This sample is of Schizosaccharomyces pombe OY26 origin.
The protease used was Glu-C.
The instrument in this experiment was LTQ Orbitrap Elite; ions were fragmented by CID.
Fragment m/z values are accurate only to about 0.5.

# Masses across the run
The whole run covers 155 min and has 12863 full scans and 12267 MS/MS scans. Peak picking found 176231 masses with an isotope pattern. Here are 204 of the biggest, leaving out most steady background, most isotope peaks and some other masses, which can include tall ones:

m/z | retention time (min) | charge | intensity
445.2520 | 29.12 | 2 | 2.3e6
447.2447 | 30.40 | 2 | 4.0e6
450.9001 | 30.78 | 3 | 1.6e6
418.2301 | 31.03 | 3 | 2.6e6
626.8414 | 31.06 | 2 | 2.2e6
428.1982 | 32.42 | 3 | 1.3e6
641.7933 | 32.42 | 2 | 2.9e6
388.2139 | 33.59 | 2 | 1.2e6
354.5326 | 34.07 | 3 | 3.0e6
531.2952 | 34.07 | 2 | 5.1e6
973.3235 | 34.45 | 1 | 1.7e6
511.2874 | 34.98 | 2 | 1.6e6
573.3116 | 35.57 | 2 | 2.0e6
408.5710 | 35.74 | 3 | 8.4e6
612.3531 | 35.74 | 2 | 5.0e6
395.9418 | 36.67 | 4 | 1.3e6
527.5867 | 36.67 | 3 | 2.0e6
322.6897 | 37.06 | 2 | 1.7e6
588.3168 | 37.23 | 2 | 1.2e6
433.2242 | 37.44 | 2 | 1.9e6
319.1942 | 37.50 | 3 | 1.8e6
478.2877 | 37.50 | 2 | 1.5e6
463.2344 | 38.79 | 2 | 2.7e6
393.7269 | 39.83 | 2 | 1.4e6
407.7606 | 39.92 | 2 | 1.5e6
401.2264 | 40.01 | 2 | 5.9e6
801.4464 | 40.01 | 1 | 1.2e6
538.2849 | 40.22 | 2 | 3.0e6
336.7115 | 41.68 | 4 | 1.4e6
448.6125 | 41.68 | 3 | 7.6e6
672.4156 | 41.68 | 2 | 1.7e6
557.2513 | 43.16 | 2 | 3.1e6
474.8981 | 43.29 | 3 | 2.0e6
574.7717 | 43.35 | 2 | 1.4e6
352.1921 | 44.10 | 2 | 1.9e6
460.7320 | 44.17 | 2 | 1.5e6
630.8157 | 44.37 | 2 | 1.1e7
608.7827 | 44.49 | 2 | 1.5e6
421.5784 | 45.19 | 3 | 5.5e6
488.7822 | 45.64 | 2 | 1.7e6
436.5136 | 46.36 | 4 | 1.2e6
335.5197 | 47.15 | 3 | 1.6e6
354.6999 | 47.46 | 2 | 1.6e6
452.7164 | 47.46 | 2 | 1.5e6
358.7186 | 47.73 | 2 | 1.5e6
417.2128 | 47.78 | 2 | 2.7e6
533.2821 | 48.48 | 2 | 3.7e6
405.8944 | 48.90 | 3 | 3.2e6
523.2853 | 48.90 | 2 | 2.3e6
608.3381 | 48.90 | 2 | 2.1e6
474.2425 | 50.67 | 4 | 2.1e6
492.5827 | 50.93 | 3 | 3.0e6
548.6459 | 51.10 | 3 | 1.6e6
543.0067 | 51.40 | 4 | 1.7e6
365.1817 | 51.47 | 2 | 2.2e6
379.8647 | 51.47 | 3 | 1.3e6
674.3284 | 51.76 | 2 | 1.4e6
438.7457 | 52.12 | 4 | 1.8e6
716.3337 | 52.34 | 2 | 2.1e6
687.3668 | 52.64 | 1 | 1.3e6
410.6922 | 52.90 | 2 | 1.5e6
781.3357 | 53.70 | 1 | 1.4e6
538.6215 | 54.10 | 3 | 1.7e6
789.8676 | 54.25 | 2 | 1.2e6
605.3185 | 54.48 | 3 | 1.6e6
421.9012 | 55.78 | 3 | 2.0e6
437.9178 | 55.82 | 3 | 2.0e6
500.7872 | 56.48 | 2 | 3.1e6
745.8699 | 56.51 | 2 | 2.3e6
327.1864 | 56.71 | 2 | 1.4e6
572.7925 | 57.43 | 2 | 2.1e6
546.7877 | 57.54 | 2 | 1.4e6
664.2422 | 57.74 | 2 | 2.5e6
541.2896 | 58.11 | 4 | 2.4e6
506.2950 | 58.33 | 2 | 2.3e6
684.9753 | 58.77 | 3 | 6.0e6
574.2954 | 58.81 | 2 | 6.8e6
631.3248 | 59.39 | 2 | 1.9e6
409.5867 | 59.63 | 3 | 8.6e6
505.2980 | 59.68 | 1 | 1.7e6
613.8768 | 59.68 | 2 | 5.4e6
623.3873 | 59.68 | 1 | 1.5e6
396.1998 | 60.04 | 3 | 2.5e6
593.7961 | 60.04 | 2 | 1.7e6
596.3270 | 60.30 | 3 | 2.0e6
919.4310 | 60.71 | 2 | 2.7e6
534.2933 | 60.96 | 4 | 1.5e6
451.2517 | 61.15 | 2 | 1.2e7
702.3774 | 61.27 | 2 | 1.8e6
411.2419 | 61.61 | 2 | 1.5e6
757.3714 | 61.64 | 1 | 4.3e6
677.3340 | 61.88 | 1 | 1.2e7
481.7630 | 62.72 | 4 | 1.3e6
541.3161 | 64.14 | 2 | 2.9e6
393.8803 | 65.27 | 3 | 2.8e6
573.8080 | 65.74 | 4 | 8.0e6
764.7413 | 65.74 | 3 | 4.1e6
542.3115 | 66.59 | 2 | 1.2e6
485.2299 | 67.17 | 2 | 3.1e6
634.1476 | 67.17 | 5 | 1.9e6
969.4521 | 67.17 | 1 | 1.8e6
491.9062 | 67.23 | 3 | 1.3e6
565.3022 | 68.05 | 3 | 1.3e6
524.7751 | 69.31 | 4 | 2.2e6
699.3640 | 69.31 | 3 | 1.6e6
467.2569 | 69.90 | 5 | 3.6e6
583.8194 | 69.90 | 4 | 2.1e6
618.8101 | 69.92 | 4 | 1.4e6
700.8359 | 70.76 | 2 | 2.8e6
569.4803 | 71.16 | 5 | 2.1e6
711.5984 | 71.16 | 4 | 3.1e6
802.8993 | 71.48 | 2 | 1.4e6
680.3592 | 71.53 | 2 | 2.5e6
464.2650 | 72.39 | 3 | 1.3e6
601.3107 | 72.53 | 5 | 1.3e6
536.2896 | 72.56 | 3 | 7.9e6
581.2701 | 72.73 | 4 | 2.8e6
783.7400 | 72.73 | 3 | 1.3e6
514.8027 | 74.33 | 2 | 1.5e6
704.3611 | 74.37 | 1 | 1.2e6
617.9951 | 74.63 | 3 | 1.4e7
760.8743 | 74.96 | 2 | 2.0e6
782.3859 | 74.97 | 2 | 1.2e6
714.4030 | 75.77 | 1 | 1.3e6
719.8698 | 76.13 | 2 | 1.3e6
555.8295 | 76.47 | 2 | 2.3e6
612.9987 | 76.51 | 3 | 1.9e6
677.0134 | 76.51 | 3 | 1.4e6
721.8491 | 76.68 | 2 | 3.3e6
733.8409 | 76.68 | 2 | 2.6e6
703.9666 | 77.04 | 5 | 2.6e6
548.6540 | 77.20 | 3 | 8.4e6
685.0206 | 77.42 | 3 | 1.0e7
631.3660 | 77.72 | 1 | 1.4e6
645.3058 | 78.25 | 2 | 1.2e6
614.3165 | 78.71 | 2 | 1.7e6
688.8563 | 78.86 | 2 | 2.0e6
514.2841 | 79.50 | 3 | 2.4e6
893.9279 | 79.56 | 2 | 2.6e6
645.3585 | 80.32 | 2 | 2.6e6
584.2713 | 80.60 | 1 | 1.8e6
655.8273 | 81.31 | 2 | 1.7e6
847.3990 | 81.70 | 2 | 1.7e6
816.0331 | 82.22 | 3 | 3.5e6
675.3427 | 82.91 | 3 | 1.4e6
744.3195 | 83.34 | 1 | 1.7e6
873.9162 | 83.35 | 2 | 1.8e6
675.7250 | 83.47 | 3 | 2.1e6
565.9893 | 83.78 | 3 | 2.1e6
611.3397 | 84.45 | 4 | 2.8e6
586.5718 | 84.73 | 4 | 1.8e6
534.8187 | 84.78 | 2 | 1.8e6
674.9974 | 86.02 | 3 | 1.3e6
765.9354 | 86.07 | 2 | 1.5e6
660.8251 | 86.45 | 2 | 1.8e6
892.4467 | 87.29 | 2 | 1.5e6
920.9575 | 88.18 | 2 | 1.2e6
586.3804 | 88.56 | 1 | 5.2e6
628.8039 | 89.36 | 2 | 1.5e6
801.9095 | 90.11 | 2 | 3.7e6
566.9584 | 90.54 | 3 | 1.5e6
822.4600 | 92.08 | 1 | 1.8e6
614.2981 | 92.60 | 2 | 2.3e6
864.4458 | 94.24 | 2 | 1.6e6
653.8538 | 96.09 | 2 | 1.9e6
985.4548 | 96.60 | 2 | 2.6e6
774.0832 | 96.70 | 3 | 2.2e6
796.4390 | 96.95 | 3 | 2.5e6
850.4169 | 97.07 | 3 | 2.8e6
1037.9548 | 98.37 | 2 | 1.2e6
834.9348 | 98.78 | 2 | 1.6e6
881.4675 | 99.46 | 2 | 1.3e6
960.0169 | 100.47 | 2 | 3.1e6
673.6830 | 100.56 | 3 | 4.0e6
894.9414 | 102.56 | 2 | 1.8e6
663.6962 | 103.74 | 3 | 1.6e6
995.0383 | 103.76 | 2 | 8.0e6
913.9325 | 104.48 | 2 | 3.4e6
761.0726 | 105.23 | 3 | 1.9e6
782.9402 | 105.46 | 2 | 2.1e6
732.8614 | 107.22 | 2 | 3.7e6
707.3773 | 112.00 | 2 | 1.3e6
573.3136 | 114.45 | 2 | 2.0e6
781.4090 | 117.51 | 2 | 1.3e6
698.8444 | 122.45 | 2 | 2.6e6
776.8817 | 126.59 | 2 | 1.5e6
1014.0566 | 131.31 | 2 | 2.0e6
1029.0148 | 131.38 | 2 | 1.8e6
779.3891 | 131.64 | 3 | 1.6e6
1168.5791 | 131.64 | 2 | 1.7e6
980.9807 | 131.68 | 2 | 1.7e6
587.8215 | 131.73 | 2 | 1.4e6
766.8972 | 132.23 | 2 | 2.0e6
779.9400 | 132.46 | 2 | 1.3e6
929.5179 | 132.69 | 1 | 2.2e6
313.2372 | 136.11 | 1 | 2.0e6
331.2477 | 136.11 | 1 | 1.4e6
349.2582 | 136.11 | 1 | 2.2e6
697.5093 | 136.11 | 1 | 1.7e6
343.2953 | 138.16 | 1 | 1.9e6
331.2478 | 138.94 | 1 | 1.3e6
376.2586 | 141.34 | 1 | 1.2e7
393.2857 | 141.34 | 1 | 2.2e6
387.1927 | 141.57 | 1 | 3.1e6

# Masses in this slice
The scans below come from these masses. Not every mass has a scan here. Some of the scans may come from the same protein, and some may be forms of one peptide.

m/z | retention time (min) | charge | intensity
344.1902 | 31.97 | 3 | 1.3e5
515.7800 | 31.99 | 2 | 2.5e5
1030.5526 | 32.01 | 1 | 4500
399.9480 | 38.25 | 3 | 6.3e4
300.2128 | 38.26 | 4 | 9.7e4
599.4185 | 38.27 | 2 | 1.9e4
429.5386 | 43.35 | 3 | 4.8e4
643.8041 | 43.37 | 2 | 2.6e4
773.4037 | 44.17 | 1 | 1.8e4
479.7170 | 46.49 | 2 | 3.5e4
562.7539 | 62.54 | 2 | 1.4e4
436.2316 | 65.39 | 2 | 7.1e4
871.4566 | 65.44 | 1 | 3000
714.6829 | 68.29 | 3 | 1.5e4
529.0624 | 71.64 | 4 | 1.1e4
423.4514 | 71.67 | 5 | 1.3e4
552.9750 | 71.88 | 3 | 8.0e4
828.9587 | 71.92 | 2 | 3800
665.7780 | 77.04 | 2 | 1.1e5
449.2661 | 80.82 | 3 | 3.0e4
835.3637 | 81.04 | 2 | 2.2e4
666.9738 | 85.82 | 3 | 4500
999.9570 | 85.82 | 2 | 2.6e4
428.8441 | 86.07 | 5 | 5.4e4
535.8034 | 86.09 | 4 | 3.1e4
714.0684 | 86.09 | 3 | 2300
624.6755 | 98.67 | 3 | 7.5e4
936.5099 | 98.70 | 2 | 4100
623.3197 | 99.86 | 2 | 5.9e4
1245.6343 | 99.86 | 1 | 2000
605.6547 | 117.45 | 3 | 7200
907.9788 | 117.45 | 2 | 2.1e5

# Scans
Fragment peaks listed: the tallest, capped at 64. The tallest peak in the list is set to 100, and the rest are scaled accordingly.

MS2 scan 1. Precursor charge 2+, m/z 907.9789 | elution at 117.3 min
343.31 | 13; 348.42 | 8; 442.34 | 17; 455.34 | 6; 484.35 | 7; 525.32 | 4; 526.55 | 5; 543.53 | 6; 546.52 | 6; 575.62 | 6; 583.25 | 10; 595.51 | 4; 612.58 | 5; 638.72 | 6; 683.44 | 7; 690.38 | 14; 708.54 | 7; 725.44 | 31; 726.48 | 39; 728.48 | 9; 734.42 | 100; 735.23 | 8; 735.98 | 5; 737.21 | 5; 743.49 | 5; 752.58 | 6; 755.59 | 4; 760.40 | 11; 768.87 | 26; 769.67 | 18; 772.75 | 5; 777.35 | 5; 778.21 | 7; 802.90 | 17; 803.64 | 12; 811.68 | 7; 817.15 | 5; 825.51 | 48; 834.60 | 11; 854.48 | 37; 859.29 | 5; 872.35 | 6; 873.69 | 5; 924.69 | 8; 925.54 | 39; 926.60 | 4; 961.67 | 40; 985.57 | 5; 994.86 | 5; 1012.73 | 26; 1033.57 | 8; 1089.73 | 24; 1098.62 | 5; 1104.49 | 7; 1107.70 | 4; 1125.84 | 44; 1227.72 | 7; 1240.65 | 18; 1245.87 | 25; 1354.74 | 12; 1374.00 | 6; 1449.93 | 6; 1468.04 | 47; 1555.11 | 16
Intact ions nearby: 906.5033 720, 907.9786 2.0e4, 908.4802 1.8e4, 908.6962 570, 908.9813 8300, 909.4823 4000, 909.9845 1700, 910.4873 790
Possible identities:
  (ac)-SAAAVKGVQASLDNLSLE, probability 99%
Peak annotations:
343.31,b(4)
348.42,y(3)
442.34,b(5)
575.62,y(5)
690.38,y(6)
708.54,b(8)-H2O
726.48,b(8)
734.42,b(15)^2
737.21,y(14)^2
772.75,y(15)^2
803.64,y(7)
834.60,b(17)^2 or y(17)-H2O^2
854.48,b(9)
873.69,y(8)-NH3
925.54,b(10)
926.60,b(10) M+1
961.67,y(9)
994.86,b(11)-H2O
1012.73,b(11)
1089.73,y(10)
1107.70,b(12)-H2O
1125.84,b(12)
1227.72,y(12)-H2O
1240.65,b(13)
1245.87,y(12)
1354.74,b(14)
1374.00,y(13)
1449.93,b(15)-H2O
1468.04,b(15)
1555.11,b(16)

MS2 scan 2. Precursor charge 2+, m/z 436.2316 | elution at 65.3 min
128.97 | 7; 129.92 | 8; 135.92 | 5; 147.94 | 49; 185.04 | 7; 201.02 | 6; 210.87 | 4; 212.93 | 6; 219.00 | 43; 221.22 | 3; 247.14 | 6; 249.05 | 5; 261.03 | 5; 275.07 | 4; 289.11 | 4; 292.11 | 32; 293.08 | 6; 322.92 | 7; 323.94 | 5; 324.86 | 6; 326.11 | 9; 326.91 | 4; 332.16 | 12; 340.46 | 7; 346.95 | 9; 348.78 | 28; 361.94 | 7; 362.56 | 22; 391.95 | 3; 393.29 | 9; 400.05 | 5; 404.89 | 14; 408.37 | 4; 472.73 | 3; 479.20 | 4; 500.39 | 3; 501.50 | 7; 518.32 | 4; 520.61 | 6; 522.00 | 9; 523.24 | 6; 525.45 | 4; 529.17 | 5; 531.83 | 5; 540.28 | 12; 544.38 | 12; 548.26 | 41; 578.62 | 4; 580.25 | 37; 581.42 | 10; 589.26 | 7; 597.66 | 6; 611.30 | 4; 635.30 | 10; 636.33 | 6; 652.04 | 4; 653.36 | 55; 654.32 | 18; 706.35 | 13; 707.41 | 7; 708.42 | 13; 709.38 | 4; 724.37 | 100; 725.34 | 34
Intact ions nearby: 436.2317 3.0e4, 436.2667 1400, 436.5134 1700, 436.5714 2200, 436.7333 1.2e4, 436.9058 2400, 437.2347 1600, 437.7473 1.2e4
Possible identities:
  YKTFLAE, probability 99%
Peak annotations:
147.94,y(1)
201.02,y(2)-H2O
219.00,y(2)
275.07,b(2)-NH3
292.11,b(2)
332.16,y(3)
393.29,b(3)
479.20,y(4)
540.28,b(4)
580.25,y(5)
581.42,y(5) M+1
635.30,b(5)-H2O
653.36,b(5)
654.32,b(5) M+1
706.35,b(6)-H2O
708.42,y(6)
709.38,y(6) M+1
724.37,b(6)
725.34,b(6) M+1

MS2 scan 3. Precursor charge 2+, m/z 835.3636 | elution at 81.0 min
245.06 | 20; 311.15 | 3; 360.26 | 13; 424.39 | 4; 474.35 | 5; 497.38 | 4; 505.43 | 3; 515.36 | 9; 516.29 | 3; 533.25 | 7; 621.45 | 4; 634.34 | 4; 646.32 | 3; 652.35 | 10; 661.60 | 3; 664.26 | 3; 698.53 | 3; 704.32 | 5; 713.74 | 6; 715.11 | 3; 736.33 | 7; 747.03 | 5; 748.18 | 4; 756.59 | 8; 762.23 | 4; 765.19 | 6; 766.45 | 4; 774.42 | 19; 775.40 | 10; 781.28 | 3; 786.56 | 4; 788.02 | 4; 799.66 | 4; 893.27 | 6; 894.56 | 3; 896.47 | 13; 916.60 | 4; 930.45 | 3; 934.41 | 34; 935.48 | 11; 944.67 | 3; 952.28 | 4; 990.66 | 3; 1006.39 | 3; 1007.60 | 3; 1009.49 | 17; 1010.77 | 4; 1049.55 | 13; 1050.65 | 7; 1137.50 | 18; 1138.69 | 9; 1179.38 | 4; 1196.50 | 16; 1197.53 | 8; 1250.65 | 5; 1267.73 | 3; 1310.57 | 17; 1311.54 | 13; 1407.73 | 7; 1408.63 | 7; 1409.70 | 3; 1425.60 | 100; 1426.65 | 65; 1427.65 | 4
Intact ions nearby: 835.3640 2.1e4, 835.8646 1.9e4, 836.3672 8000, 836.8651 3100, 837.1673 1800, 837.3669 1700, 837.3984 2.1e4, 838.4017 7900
Possible identities:
  ASC(cam)TLKLC(cam)DFNDPE, probability 99%
Peak annotations:
245.06,y(2)
360.26,y(3)
515.36,b(5)-H2O
516.29,b(5)-H2O M+1
533.25,b(5)
736.33,y(6)
774.42,b(7)
775.40,b(7) M+1
896.47,y(7)
934.41,b(8)
935.48,b(8) M+1
1009.49,y(8)
1049.55,b(9)
1050.65,b(9) M+1
1137.50,y(9)
1138.69,y(9) M+1
1196.50,b(10)
1197.53,b(10) M+1
1250.65,y(10)
1310.57,b(11)
1311.54,b(11) M+1
1407.73,b(12)-H2O
1425.60,b(12)
1426.65,b(12) M+1

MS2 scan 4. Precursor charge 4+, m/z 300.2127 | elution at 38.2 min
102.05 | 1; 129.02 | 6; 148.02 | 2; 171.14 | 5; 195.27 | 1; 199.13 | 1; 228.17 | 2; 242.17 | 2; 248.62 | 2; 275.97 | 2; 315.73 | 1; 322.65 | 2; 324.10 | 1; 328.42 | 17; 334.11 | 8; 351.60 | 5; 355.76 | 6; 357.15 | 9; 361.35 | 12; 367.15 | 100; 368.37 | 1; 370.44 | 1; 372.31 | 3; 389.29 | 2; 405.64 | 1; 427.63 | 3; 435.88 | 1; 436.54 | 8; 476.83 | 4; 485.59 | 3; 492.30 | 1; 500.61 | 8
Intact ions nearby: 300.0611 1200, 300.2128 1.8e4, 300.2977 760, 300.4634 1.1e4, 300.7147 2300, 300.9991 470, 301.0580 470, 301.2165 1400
Possible identities:
  VVKKLLKLKE, probability 99%
Peak annotations:
171.14,a(2)
334.11,y(8)^3
361.35,y(9)-H2O^3 or y(9)-NH3^3
367.15,y(9)^3
389.29,y(3)
436.54,y(7)^2
500.61,y(8)^2

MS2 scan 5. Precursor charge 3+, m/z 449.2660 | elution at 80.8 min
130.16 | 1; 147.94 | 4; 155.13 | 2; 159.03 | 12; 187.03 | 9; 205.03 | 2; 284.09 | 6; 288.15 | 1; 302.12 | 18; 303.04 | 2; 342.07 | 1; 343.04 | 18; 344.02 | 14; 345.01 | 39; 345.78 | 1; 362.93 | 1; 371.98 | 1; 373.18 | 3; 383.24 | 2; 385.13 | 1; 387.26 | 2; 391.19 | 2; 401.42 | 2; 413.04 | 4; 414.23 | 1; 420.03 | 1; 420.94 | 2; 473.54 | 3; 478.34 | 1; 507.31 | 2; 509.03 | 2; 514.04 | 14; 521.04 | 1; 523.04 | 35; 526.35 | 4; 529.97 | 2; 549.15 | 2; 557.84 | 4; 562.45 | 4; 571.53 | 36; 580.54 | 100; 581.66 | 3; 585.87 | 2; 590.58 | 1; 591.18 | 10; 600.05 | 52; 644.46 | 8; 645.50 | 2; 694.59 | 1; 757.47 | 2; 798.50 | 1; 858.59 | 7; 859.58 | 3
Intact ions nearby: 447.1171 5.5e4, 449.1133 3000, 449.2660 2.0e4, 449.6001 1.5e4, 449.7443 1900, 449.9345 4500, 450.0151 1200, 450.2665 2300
Possible identities:
  SVTIKFRLVPGE, probability 99%
Peak annotations:
147.94,y(1)
159.03,a(2)
187.03,b(2)
205.03,y(2)
284.09,y(3)-H2O
302.12,y(3)
343.04,b(9)-H2O^3
373.18,a(4)
514.04,y(5) or b(9)-H2O^2
523.04,b(9)^2
562.45,b(10)-H2O^2
571.53,b(10)^2
580.54,y(10)^2
591.18,b(11)-H2O^2 or b(11)-NH3^2
600.05,b(11)^2

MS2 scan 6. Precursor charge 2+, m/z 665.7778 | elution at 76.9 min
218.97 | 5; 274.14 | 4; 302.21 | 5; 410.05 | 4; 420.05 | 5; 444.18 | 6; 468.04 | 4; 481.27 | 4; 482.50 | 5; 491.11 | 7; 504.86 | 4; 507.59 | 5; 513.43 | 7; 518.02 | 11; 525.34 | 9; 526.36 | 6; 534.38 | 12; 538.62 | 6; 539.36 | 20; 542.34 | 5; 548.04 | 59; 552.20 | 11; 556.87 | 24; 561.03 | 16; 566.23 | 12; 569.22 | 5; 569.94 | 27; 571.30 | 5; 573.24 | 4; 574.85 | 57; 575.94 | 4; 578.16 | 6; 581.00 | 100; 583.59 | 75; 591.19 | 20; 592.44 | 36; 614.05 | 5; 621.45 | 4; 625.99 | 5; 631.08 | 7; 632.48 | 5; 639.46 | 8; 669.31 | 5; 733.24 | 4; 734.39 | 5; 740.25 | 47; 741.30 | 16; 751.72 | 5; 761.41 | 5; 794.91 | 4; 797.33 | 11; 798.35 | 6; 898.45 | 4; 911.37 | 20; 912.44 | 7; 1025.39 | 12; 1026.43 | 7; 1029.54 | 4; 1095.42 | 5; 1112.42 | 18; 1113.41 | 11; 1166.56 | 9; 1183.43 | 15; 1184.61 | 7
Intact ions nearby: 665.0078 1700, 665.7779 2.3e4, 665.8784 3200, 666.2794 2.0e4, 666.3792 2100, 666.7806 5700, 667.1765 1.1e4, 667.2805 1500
Possible identities:
  DWMHVAGNNSAE, probability 99%
Peak annotations:
218.97,y(2)
274.14,a(2)
302.21,b(2)
420.05,y(4)
534.38,y(5)
552.20,b(4)-H2O
556.87,b(10)^2
573.24,y(6)-H2O
591.19,y(6)
592.44,b(11)^2
669.31,b(5)
740.25,b(6)
741.30,b(6) M+1
761.41,y(8)
797.33,b(7)
798.35,b(7) M+1
898.45,y(9)
911.37,b(8)
912.44,b(8) M+1
1025.39,b(9)
1026.43,b(9) M+1
1029.54,y(10)
1095.42,b(10)-NH3
1112.42,b(10)
1113.41,b(10) M+1
1183.43,b(11)
1184.61,b(11) M+1

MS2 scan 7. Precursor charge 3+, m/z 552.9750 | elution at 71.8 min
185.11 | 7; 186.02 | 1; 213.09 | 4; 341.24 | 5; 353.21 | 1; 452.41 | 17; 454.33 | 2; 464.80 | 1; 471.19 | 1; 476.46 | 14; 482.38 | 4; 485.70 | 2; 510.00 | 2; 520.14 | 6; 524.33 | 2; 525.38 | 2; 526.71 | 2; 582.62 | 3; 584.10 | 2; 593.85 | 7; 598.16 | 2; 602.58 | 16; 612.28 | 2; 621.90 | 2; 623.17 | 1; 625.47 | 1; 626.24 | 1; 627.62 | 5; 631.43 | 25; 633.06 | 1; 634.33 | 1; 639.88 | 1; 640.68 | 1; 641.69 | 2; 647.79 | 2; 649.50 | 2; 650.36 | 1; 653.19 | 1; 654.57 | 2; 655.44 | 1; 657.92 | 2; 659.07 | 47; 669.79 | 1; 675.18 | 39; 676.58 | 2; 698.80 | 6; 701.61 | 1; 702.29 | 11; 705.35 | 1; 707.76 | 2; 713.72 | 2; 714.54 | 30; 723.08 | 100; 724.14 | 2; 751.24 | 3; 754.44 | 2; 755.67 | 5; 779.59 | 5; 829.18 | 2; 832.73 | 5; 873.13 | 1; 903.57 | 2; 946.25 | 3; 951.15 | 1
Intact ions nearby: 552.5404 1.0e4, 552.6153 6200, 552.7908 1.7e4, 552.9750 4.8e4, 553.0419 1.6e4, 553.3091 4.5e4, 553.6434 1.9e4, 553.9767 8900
Possible identities:
  VIQLQGDQRIKVME, probability 99%
Peak annotations:
185.11,a(2)
213.09,b(2)
341.24,b(3)
452.41,y(7)^2
476.46,y(12)-H2O^3
482.38,y(12)^3
602.58,y(10)^2
631.43,b(11)-H2O^2
659.07,y(11)^2
723.08,y(12)^2
754.44,b(7)
755.67,b(13)^2
779.59,y(13)^2

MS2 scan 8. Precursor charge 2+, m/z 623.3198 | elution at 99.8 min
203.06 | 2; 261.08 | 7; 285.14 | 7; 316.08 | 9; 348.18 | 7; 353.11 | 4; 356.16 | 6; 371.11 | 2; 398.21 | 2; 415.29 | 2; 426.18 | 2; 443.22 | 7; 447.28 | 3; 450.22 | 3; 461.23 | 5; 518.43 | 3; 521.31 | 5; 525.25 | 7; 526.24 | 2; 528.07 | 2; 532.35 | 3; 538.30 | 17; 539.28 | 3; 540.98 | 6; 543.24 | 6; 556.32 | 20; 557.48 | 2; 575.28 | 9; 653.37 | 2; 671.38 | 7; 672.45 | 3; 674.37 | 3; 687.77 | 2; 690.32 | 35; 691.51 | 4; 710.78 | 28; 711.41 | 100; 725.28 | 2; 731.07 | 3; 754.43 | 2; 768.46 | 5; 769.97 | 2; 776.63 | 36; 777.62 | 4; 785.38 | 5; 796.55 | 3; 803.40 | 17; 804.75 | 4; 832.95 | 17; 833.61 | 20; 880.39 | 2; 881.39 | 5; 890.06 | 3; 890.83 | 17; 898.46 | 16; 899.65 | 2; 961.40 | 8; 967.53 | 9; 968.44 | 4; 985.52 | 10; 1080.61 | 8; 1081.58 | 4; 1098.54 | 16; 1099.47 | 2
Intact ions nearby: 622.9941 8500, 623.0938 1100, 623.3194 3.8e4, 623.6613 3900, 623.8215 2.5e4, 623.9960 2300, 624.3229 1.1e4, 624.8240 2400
Compared with scan 1, this peptide measures about 569.32 Da lighter. Shared peaks include scan 1's y(3), y(5), y(6), y(7) and y(9). Moved by the same mass: that scan's b(9) to 285.14 (b(3) here), b(10) to 356.16 (b(4) here), b(12) to 556.32 (b(6) here), b(13) to 671.38 (b(7) here), b(15) to 898.46 (b(9) here).
Possible identities:
  GVQASLDNLSLE, probability 99%
Peak annotations:
261.08,y(2)
285.14,b(3)
348.18,y(3)
356.16,b(4)
415.29,a(5)
426.18,b(5)-NH3
461.23,y(4)
538.30,b(6)-H2O
556.32,b(6)
557.48,b(6) M+1
575.28,y(5)
671.38,b(7)
690.32,y(6)
691.51,y(6) M+1
803.40,y(7)
881.39,b(9)-NH3
898.46,b(9)
899.65,b(9) M+1
961.40,y(9)
967.53,b(10)-H2O
985.52,b(10)
1080.61,b(11)-H2O
1098.54,b(11)
1099.47,b(11) M+1

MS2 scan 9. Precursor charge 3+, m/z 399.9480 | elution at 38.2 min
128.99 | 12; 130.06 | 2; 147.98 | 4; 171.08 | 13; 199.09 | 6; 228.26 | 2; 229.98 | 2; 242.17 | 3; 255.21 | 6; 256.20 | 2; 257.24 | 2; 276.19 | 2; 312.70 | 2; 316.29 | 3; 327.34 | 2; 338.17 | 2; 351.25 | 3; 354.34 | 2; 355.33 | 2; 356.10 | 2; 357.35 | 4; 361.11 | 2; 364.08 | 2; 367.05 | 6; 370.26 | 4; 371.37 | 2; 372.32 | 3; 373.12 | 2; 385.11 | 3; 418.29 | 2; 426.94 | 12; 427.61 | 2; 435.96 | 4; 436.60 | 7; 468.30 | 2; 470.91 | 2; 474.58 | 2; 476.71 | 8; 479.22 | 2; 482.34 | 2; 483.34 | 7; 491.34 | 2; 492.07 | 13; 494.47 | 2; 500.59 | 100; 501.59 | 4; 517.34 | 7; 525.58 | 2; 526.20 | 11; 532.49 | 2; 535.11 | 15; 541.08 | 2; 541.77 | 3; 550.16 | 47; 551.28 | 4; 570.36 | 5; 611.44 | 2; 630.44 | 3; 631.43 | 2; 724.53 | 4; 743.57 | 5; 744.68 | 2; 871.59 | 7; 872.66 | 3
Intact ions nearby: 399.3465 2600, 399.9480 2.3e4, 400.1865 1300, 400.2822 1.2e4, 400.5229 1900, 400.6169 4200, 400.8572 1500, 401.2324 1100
Possible identities:
  VVKKLLKLKE, probability 99%
Peak annotations:
147.98,y(1)
171.08,a(2)
199.09,b(2)
276.19,y(2)
327.34,b(3)
492.07,y(8)-NH3^2
500.59,y(8)^2
517.34,y(4)
526.20,b(9)^2
550.16,y(9)^2
630.44,y(5)
743.57,y(6)
744.68,y(6) M+1
871.59,y(7)
872.66,y(7) M+1

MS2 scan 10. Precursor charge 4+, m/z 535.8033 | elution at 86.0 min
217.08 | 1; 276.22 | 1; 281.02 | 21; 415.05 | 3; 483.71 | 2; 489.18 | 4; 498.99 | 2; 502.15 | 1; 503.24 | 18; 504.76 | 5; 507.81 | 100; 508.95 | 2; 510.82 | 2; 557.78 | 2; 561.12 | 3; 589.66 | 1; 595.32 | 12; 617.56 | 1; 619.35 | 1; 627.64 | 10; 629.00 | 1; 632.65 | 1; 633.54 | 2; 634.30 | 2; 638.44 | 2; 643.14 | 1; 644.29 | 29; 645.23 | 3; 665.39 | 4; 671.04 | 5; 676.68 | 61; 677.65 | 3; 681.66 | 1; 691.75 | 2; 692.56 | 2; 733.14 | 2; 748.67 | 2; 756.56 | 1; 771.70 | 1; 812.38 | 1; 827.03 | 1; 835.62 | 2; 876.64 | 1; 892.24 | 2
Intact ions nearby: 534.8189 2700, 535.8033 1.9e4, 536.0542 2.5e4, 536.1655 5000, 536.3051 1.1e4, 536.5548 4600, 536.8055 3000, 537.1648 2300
Possible identities:
  IPFIQHRLDLFDKLQKE, probability 99%
Peak annotations:
503.24,b(8)^2
510.82,y(8)^2
561.12,b(9)^2
595.32,y(14)^3
644.29,y(15)^3
676.68,y(16)^3
892.24,y(14)^2

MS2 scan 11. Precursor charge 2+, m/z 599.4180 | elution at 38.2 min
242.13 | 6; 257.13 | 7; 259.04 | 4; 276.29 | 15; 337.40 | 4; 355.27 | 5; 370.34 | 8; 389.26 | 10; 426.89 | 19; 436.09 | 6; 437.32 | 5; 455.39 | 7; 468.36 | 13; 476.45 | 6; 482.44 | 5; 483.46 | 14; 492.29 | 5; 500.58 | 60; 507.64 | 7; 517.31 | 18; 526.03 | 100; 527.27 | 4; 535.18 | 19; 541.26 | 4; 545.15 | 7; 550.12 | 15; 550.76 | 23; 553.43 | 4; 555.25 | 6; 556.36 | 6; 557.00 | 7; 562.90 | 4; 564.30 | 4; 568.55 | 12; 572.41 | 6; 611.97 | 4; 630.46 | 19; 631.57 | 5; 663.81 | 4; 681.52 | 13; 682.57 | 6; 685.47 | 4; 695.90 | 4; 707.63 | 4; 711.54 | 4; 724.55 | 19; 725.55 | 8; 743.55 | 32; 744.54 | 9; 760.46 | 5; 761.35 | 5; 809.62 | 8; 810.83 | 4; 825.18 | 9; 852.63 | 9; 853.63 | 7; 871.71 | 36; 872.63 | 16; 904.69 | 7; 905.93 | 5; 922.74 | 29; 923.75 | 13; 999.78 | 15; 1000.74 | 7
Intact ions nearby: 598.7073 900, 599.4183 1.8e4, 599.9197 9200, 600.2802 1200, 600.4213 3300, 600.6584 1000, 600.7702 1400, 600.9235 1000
The same neutral mass as scan 9, in a different charge state and at about the same time. The peaks in common include that scan's b(9)^2, y(2), y(4), y(5), y(6), y(7), y(8)^2 and y(9)^2.
Possible identities:
  VVKKLLKLKE, probability 99%
Peak annotations:
276.29,y(2)
389.26,y(3)
455.39,b(4)
500.58,y(8)^2
517.31,y(4)
526.03,b(9)^2
550.12,y(9)^2
568.55,b(5)
630.46,y(5)
631.57,y(5) M+1
681.52,b(6)
682.57,b(6) M+1
743.55,y(6)
744.54,y(6) M+1
809.62,b(7)
871.71,y(7)
872.63,y(7) M+1
904.69,b(8)-H2O
922.74,b(8)
923.75,b(8) M+1
999.78,y(8)
1000.74,y(8) M+1

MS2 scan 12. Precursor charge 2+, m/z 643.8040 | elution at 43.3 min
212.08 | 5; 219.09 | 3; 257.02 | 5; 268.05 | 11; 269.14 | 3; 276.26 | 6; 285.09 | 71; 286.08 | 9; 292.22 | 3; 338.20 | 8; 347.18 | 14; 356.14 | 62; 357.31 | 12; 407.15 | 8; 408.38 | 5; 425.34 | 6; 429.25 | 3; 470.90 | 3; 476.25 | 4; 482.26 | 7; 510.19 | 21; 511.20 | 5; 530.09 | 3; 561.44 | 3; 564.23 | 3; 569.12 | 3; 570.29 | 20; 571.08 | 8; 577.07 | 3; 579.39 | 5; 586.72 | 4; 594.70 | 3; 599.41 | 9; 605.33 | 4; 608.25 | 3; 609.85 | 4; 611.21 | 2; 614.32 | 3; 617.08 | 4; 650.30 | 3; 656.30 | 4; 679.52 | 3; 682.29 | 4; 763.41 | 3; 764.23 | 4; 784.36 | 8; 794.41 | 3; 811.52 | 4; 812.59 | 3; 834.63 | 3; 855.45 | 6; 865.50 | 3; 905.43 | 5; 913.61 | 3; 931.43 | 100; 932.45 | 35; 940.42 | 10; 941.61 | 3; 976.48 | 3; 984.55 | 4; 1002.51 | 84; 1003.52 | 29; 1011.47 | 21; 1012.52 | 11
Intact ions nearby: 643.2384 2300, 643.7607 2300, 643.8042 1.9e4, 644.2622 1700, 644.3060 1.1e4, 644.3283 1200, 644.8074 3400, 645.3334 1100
Possible identities:
  FHAPASAEEAKE, probability 99%
Peak annotations:
276.26,y(2)
285.09,b(2)
338.20,b(3)-H2O
347.18,y(3)
356.14,b(3)
357.31,b(3) M+1
476.25,y(4)
570.29,y(11)^2 or b(11)^2
605.33,y(5)
611.21,b(6)
682.29,b(7)
763.41,y(7)
811.52,b(8)
812.59,b(8) M+1
931.43,y(9)
932.45,y(9) M+1
940.42,b(9)
941.61,b(9) M+1
984.55,y(10)-H2O
1002.51,y(10)
1003.52,y(10) M+1
1011.47,b(10)
1012.52,b(10) M+1

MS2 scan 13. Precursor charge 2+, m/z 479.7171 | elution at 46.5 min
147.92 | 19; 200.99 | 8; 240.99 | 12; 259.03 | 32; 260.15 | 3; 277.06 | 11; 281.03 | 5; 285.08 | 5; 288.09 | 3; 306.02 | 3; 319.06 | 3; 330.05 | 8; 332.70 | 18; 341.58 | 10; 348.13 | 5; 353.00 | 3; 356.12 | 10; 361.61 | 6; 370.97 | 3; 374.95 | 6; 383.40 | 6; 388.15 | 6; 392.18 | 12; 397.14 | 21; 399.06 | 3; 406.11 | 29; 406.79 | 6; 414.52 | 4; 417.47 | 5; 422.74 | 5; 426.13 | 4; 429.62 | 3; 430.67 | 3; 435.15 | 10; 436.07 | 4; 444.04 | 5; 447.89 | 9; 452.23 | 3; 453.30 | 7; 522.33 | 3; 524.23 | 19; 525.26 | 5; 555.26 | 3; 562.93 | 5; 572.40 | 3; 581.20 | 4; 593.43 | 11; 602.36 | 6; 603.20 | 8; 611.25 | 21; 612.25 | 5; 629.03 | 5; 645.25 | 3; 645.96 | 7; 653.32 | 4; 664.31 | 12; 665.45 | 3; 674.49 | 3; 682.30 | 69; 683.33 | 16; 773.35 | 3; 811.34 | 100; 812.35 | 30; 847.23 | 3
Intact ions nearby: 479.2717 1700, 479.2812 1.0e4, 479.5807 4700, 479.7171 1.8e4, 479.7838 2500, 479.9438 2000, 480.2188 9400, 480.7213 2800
Relative to scan 12, the neutral mass is about 328.17 Da lighter. The peaks in common include scan 12's b(2), b(3), b(6) and b(7). Shifted by that mass: scan 12's y(4) to 147.92 (y(1) here), y(5) to 277.06 (y(2) here), y(7) to 435.15 (y(4) here), y(9) to 603.20 (y(6) here).
Possible identities:
  FHAPASAEE, probability 99%
Peak annotations:
147.92,y(1)
259.03,y(2)-H2O
277.06,y(2)
285.08,b(2)
330.05,y(3)-H2O
348.13,y(3)
356.12,b(3)
397.14,y(8)-H2O^2 or b(8)-H2O^2
406.11,y(8)^2 or b(8)^2
435.15,y(4)
453.30,b(4)
524.23,b(5)
525.26,b(5) M+1
603.20,y(6)
611.25,b(6)
612.25,b(6) M+1
664.31,b(7)-H2O
665.45,b(7)-H2O M+1
682.30,b(7)
683.33,b(7) M+1
811.34,y(8)
812.35,y(8) M+1

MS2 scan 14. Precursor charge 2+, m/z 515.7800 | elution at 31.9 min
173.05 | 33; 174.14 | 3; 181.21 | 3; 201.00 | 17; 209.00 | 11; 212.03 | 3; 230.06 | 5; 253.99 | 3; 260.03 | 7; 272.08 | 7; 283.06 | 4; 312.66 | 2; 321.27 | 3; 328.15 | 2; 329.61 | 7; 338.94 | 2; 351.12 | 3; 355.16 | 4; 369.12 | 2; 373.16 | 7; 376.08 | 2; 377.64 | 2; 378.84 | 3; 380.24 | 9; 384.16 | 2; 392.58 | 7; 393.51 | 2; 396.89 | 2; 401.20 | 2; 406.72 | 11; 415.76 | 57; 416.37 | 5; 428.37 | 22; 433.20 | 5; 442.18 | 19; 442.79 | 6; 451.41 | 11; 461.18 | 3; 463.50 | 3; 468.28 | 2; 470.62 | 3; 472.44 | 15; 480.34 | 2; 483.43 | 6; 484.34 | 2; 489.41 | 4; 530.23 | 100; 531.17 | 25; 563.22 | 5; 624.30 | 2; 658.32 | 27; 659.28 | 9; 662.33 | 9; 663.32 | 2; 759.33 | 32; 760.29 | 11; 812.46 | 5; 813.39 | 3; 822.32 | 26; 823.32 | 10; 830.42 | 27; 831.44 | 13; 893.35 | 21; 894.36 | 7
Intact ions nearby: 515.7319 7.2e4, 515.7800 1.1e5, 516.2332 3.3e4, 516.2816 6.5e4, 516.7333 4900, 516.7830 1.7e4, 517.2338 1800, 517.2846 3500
Possible identities:
  SLATKPREE, probability 99%
Peak annotations:
173.05,a(2)
201.00,b(2)
260.03,y(2)-NH3
272.08,b(3)
329.61,y(5)^2
355.16,b(4)-H2O
373.16,b(4)
380.24,y(6)^2
406.72,y(7)-H2O^2
415.76,y(7)^2
433.20,y(3)
442.18,b(8)^2
472.44,y(8)^2
530.23,y(4)
531.17,y(4) M+1
658.32,y(5)
659.28,y(5) M+1
759.33,y(6)
760.29,y(6) M+1
812.46,y(7)-H2O
830.42,y(7)
831.44,y(7) M+1

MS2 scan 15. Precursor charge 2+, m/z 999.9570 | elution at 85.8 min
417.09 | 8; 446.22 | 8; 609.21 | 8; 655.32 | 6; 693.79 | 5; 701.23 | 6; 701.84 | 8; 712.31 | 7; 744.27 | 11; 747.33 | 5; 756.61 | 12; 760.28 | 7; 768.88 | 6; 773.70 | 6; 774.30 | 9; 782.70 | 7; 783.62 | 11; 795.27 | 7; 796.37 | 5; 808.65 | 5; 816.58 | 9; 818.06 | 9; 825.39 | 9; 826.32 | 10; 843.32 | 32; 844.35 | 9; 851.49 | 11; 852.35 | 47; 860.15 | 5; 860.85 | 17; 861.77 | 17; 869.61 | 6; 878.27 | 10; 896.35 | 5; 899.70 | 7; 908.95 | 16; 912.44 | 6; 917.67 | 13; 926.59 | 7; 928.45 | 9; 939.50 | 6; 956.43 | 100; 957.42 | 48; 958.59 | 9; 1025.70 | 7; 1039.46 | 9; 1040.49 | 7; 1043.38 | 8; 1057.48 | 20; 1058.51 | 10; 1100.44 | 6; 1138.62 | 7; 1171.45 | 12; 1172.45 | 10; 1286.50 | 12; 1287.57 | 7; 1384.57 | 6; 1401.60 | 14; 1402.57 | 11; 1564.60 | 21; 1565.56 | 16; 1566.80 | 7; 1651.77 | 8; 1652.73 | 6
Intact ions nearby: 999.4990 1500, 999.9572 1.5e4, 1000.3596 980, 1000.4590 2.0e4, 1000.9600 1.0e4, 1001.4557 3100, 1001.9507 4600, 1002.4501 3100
Possible identities:
  MGIDNGRVITNDDYSSIE, probability 99%
Peak annotations:
417.09,b(4)
701.23,b(13)^2
744.27,b(7)
825.39,b(8)-H2O
826.32,b(8)-NH3
843.32,b(8)
844.35,b(8) M+1
928.45,a(9)
939.50,b(9)-NH3
956.43,b(9)
957.42,b(9) M+1
1039.46,b(10)-H2O
1043.38,y(9)
1057.48,b(10)
1058.51,b(10) M+1
1171.45,b(11)
1172.45,b(11) M+1
1286.50,b(12)
1287.57,b(12) M+1
1384.57,b(13)-NH3
1401.60,b(13)
1402.57,b(13) M+1
1564.60,b(14)
1565.56,b(14) M+1
1651.77,b(15)
1652.73,b(15) M+1

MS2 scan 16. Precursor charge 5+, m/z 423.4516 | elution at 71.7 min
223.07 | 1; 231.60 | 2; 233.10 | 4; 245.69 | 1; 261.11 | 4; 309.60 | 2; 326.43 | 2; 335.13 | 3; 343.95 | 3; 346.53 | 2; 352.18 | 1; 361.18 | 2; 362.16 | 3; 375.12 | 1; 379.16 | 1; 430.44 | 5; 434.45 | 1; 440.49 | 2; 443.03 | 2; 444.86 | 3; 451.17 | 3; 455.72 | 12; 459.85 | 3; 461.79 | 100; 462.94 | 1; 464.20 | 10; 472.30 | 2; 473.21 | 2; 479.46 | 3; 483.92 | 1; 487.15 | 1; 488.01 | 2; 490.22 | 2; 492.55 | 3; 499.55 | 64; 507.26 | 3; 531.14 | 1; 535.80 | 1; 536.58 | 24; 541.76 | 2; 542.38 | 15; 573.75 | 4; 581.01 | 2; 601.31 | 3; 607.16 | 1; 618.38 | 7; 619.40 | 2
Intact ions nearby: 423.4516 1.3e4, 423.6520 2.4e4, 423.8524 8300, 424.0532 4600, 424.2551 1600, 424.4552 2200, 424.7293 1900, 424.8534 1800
Possible identities:
  FLTQQLGLQKKNIKIHGF, probability 99%
Peak annotations:
233.10,a(2)
261.11,b(2)
362.16,b(3)
461.79,y(12)^3
490.22,b(4)
499.55,y(13)^3
536.58,y(14)-NH3^3
618.38,b(5)
619.40,b(5) M+1

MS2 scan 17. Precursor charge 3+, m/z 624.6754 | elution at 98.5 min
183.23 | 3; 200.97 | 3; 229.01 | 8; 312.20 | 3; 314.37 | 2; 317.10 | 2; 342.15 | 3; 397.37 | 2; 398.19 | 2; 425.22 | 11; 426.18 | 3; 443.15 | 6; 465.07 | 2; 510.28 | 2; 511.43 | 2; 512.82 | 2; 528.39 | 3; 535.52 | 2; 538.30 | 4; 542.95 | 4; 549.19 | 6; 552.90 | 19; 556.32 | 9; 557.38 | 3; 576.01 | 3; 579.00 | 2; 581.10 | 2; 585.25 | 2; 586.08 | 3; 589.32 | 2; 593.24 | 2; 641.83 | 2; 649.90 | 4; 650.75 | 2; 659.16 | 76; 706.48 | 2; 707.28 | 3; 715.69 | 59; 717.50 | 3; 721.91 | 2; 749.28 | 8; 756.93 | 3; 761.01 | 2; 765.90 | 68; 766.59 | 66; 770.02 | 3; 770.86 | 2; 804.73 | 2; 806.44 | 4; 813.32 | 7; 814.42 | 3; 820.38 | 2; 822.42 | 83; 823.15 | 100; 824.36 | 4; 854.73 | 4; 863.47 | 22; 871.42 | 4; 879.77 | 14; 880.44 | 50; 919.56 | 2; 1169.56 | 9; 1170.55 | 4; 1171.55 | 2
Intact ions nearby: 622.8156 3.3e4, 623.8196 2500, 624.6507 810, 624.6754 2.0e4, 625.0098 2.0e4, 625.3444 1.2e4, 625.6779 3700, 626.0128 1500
Possible identities:
  IDITLPDGKVIKGTSWE, probability 99%
Peak annotations:
200.97,a(2)
229.01,b(2)
342.15,b(3)
425.22,b(4)-H2O
426.18,b(4)-H2O M+1
443.15,b(4)
538.30,b(5)-H2O
552.90,y(10)^2
556.32,b(5)
557.38,b(5) M+1
659.16,y(12)^2
707.28,y(6)
715.69,y(13)^2
765.90,y(14)^2
770.02,b(15)^2
820.38,y(7)
822.42,y(15)^2
863.47,b(16)^2
880.44,y(16)^2
919.56,y(8)

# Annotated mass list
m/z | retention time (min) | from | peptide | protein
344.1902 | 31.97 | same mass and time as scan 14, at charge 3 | SLATKPREE | ths1
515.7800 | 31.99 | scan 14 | SLATKPREE | ths1
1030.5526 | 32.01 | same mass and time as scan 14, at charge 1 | SLATKPREE | ths1
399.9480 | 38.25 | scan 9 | VVKKLLKLKE | ths1
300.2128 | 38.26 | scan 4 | VVKKLLKLKE | ths1
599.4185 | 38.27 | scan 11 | VVKKLLKLKE | ths1
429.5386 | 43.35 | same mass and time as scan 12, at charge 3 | FHAPASAEEAKE | ths1
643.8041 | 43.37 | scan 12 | FHAPASAEEAKE | ths1
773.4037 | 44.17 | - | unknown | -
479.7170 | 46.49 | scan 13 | FHAPASAEE | ths1
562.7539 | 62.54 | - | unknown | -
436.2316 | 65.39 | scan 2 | YKTFLAE | ths1
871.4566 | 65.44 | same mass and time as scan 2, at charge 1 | YKTFLAE | ths1
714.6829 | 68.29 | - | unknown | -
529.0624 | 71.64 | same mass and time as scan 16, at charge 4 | FLTQQLGLQKKNIKIHGF | sui1
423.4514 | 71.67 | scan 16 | FLTQQLGLQKKNIKIHGF | sui1
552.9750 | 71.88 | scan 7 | VIQLQGDQRIKVME | sui1
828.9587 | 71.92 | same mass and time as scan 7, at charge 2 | VIQLQGDQRIKVME | sui1
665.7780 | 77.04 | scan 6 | DWMHVAGNNSAE | pfk1
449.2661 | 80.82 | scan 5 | SVTIKFRLVPGE | pfk1
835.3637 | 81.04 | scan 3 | ASC(cam)TLKLC(cam)DFNDPE | ths1
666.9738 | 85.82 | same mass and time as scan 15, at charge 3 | MGIDNGRVITNDDYSSIE | ths1
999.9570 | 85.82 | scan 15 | MGIDNGRVITNDDYSSIE | ths1
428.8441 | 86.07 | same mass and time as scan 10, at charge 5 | IPFIQHRLDLFDKLQKE | ths1
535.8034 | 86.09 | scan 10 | IPFIQHRLDLFDKLQKE | ths1
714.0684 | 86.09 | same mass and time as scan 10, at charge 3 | IPFIQHRLDLFDKLQKE | ths1
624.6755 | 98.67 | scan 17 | IDITLPDGKVIKGTSWE | ths1
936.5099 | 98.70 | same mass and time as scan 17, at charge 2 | IDITLPDGKVIKGTSWE | ths1
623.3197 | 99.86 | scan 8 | GVQASLDNLSLE | ths1
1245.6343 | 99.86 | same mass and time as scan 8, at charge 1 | GVQASLDNLSLE | ths1
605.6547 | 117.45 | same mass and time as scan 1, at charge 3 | (ac)-SAAAVKGVQASLDNLSLE | ths1
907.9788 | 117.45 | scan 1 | (ac)-SAAAVKGVQASLDNLSLE | ths1

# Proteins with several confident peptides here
- Scans 1, 2, 3, 4, 8, 9, 10, 11, 12, 13, 14, 15 and 17: 11 peptides of Threonine--tRNA ligase, cytoplasmic (ths1, P87144). These scans cover residues 2-36, 40-65, 101-114, 153-170, 279-285, 544-555 and 686-695 of its 703 residues.
- Scans 5 and 6: 2 peptides of ATP-dependent 6-phosphofructokinase (pfk1, O42938). These scans cover residues 58-81 of its 942 residues.
- Scans 7 and 16: 2 peptides of Protein translation factor sui1 (sui1, P79060). These scans cover residues 78-109 of its 109 residues.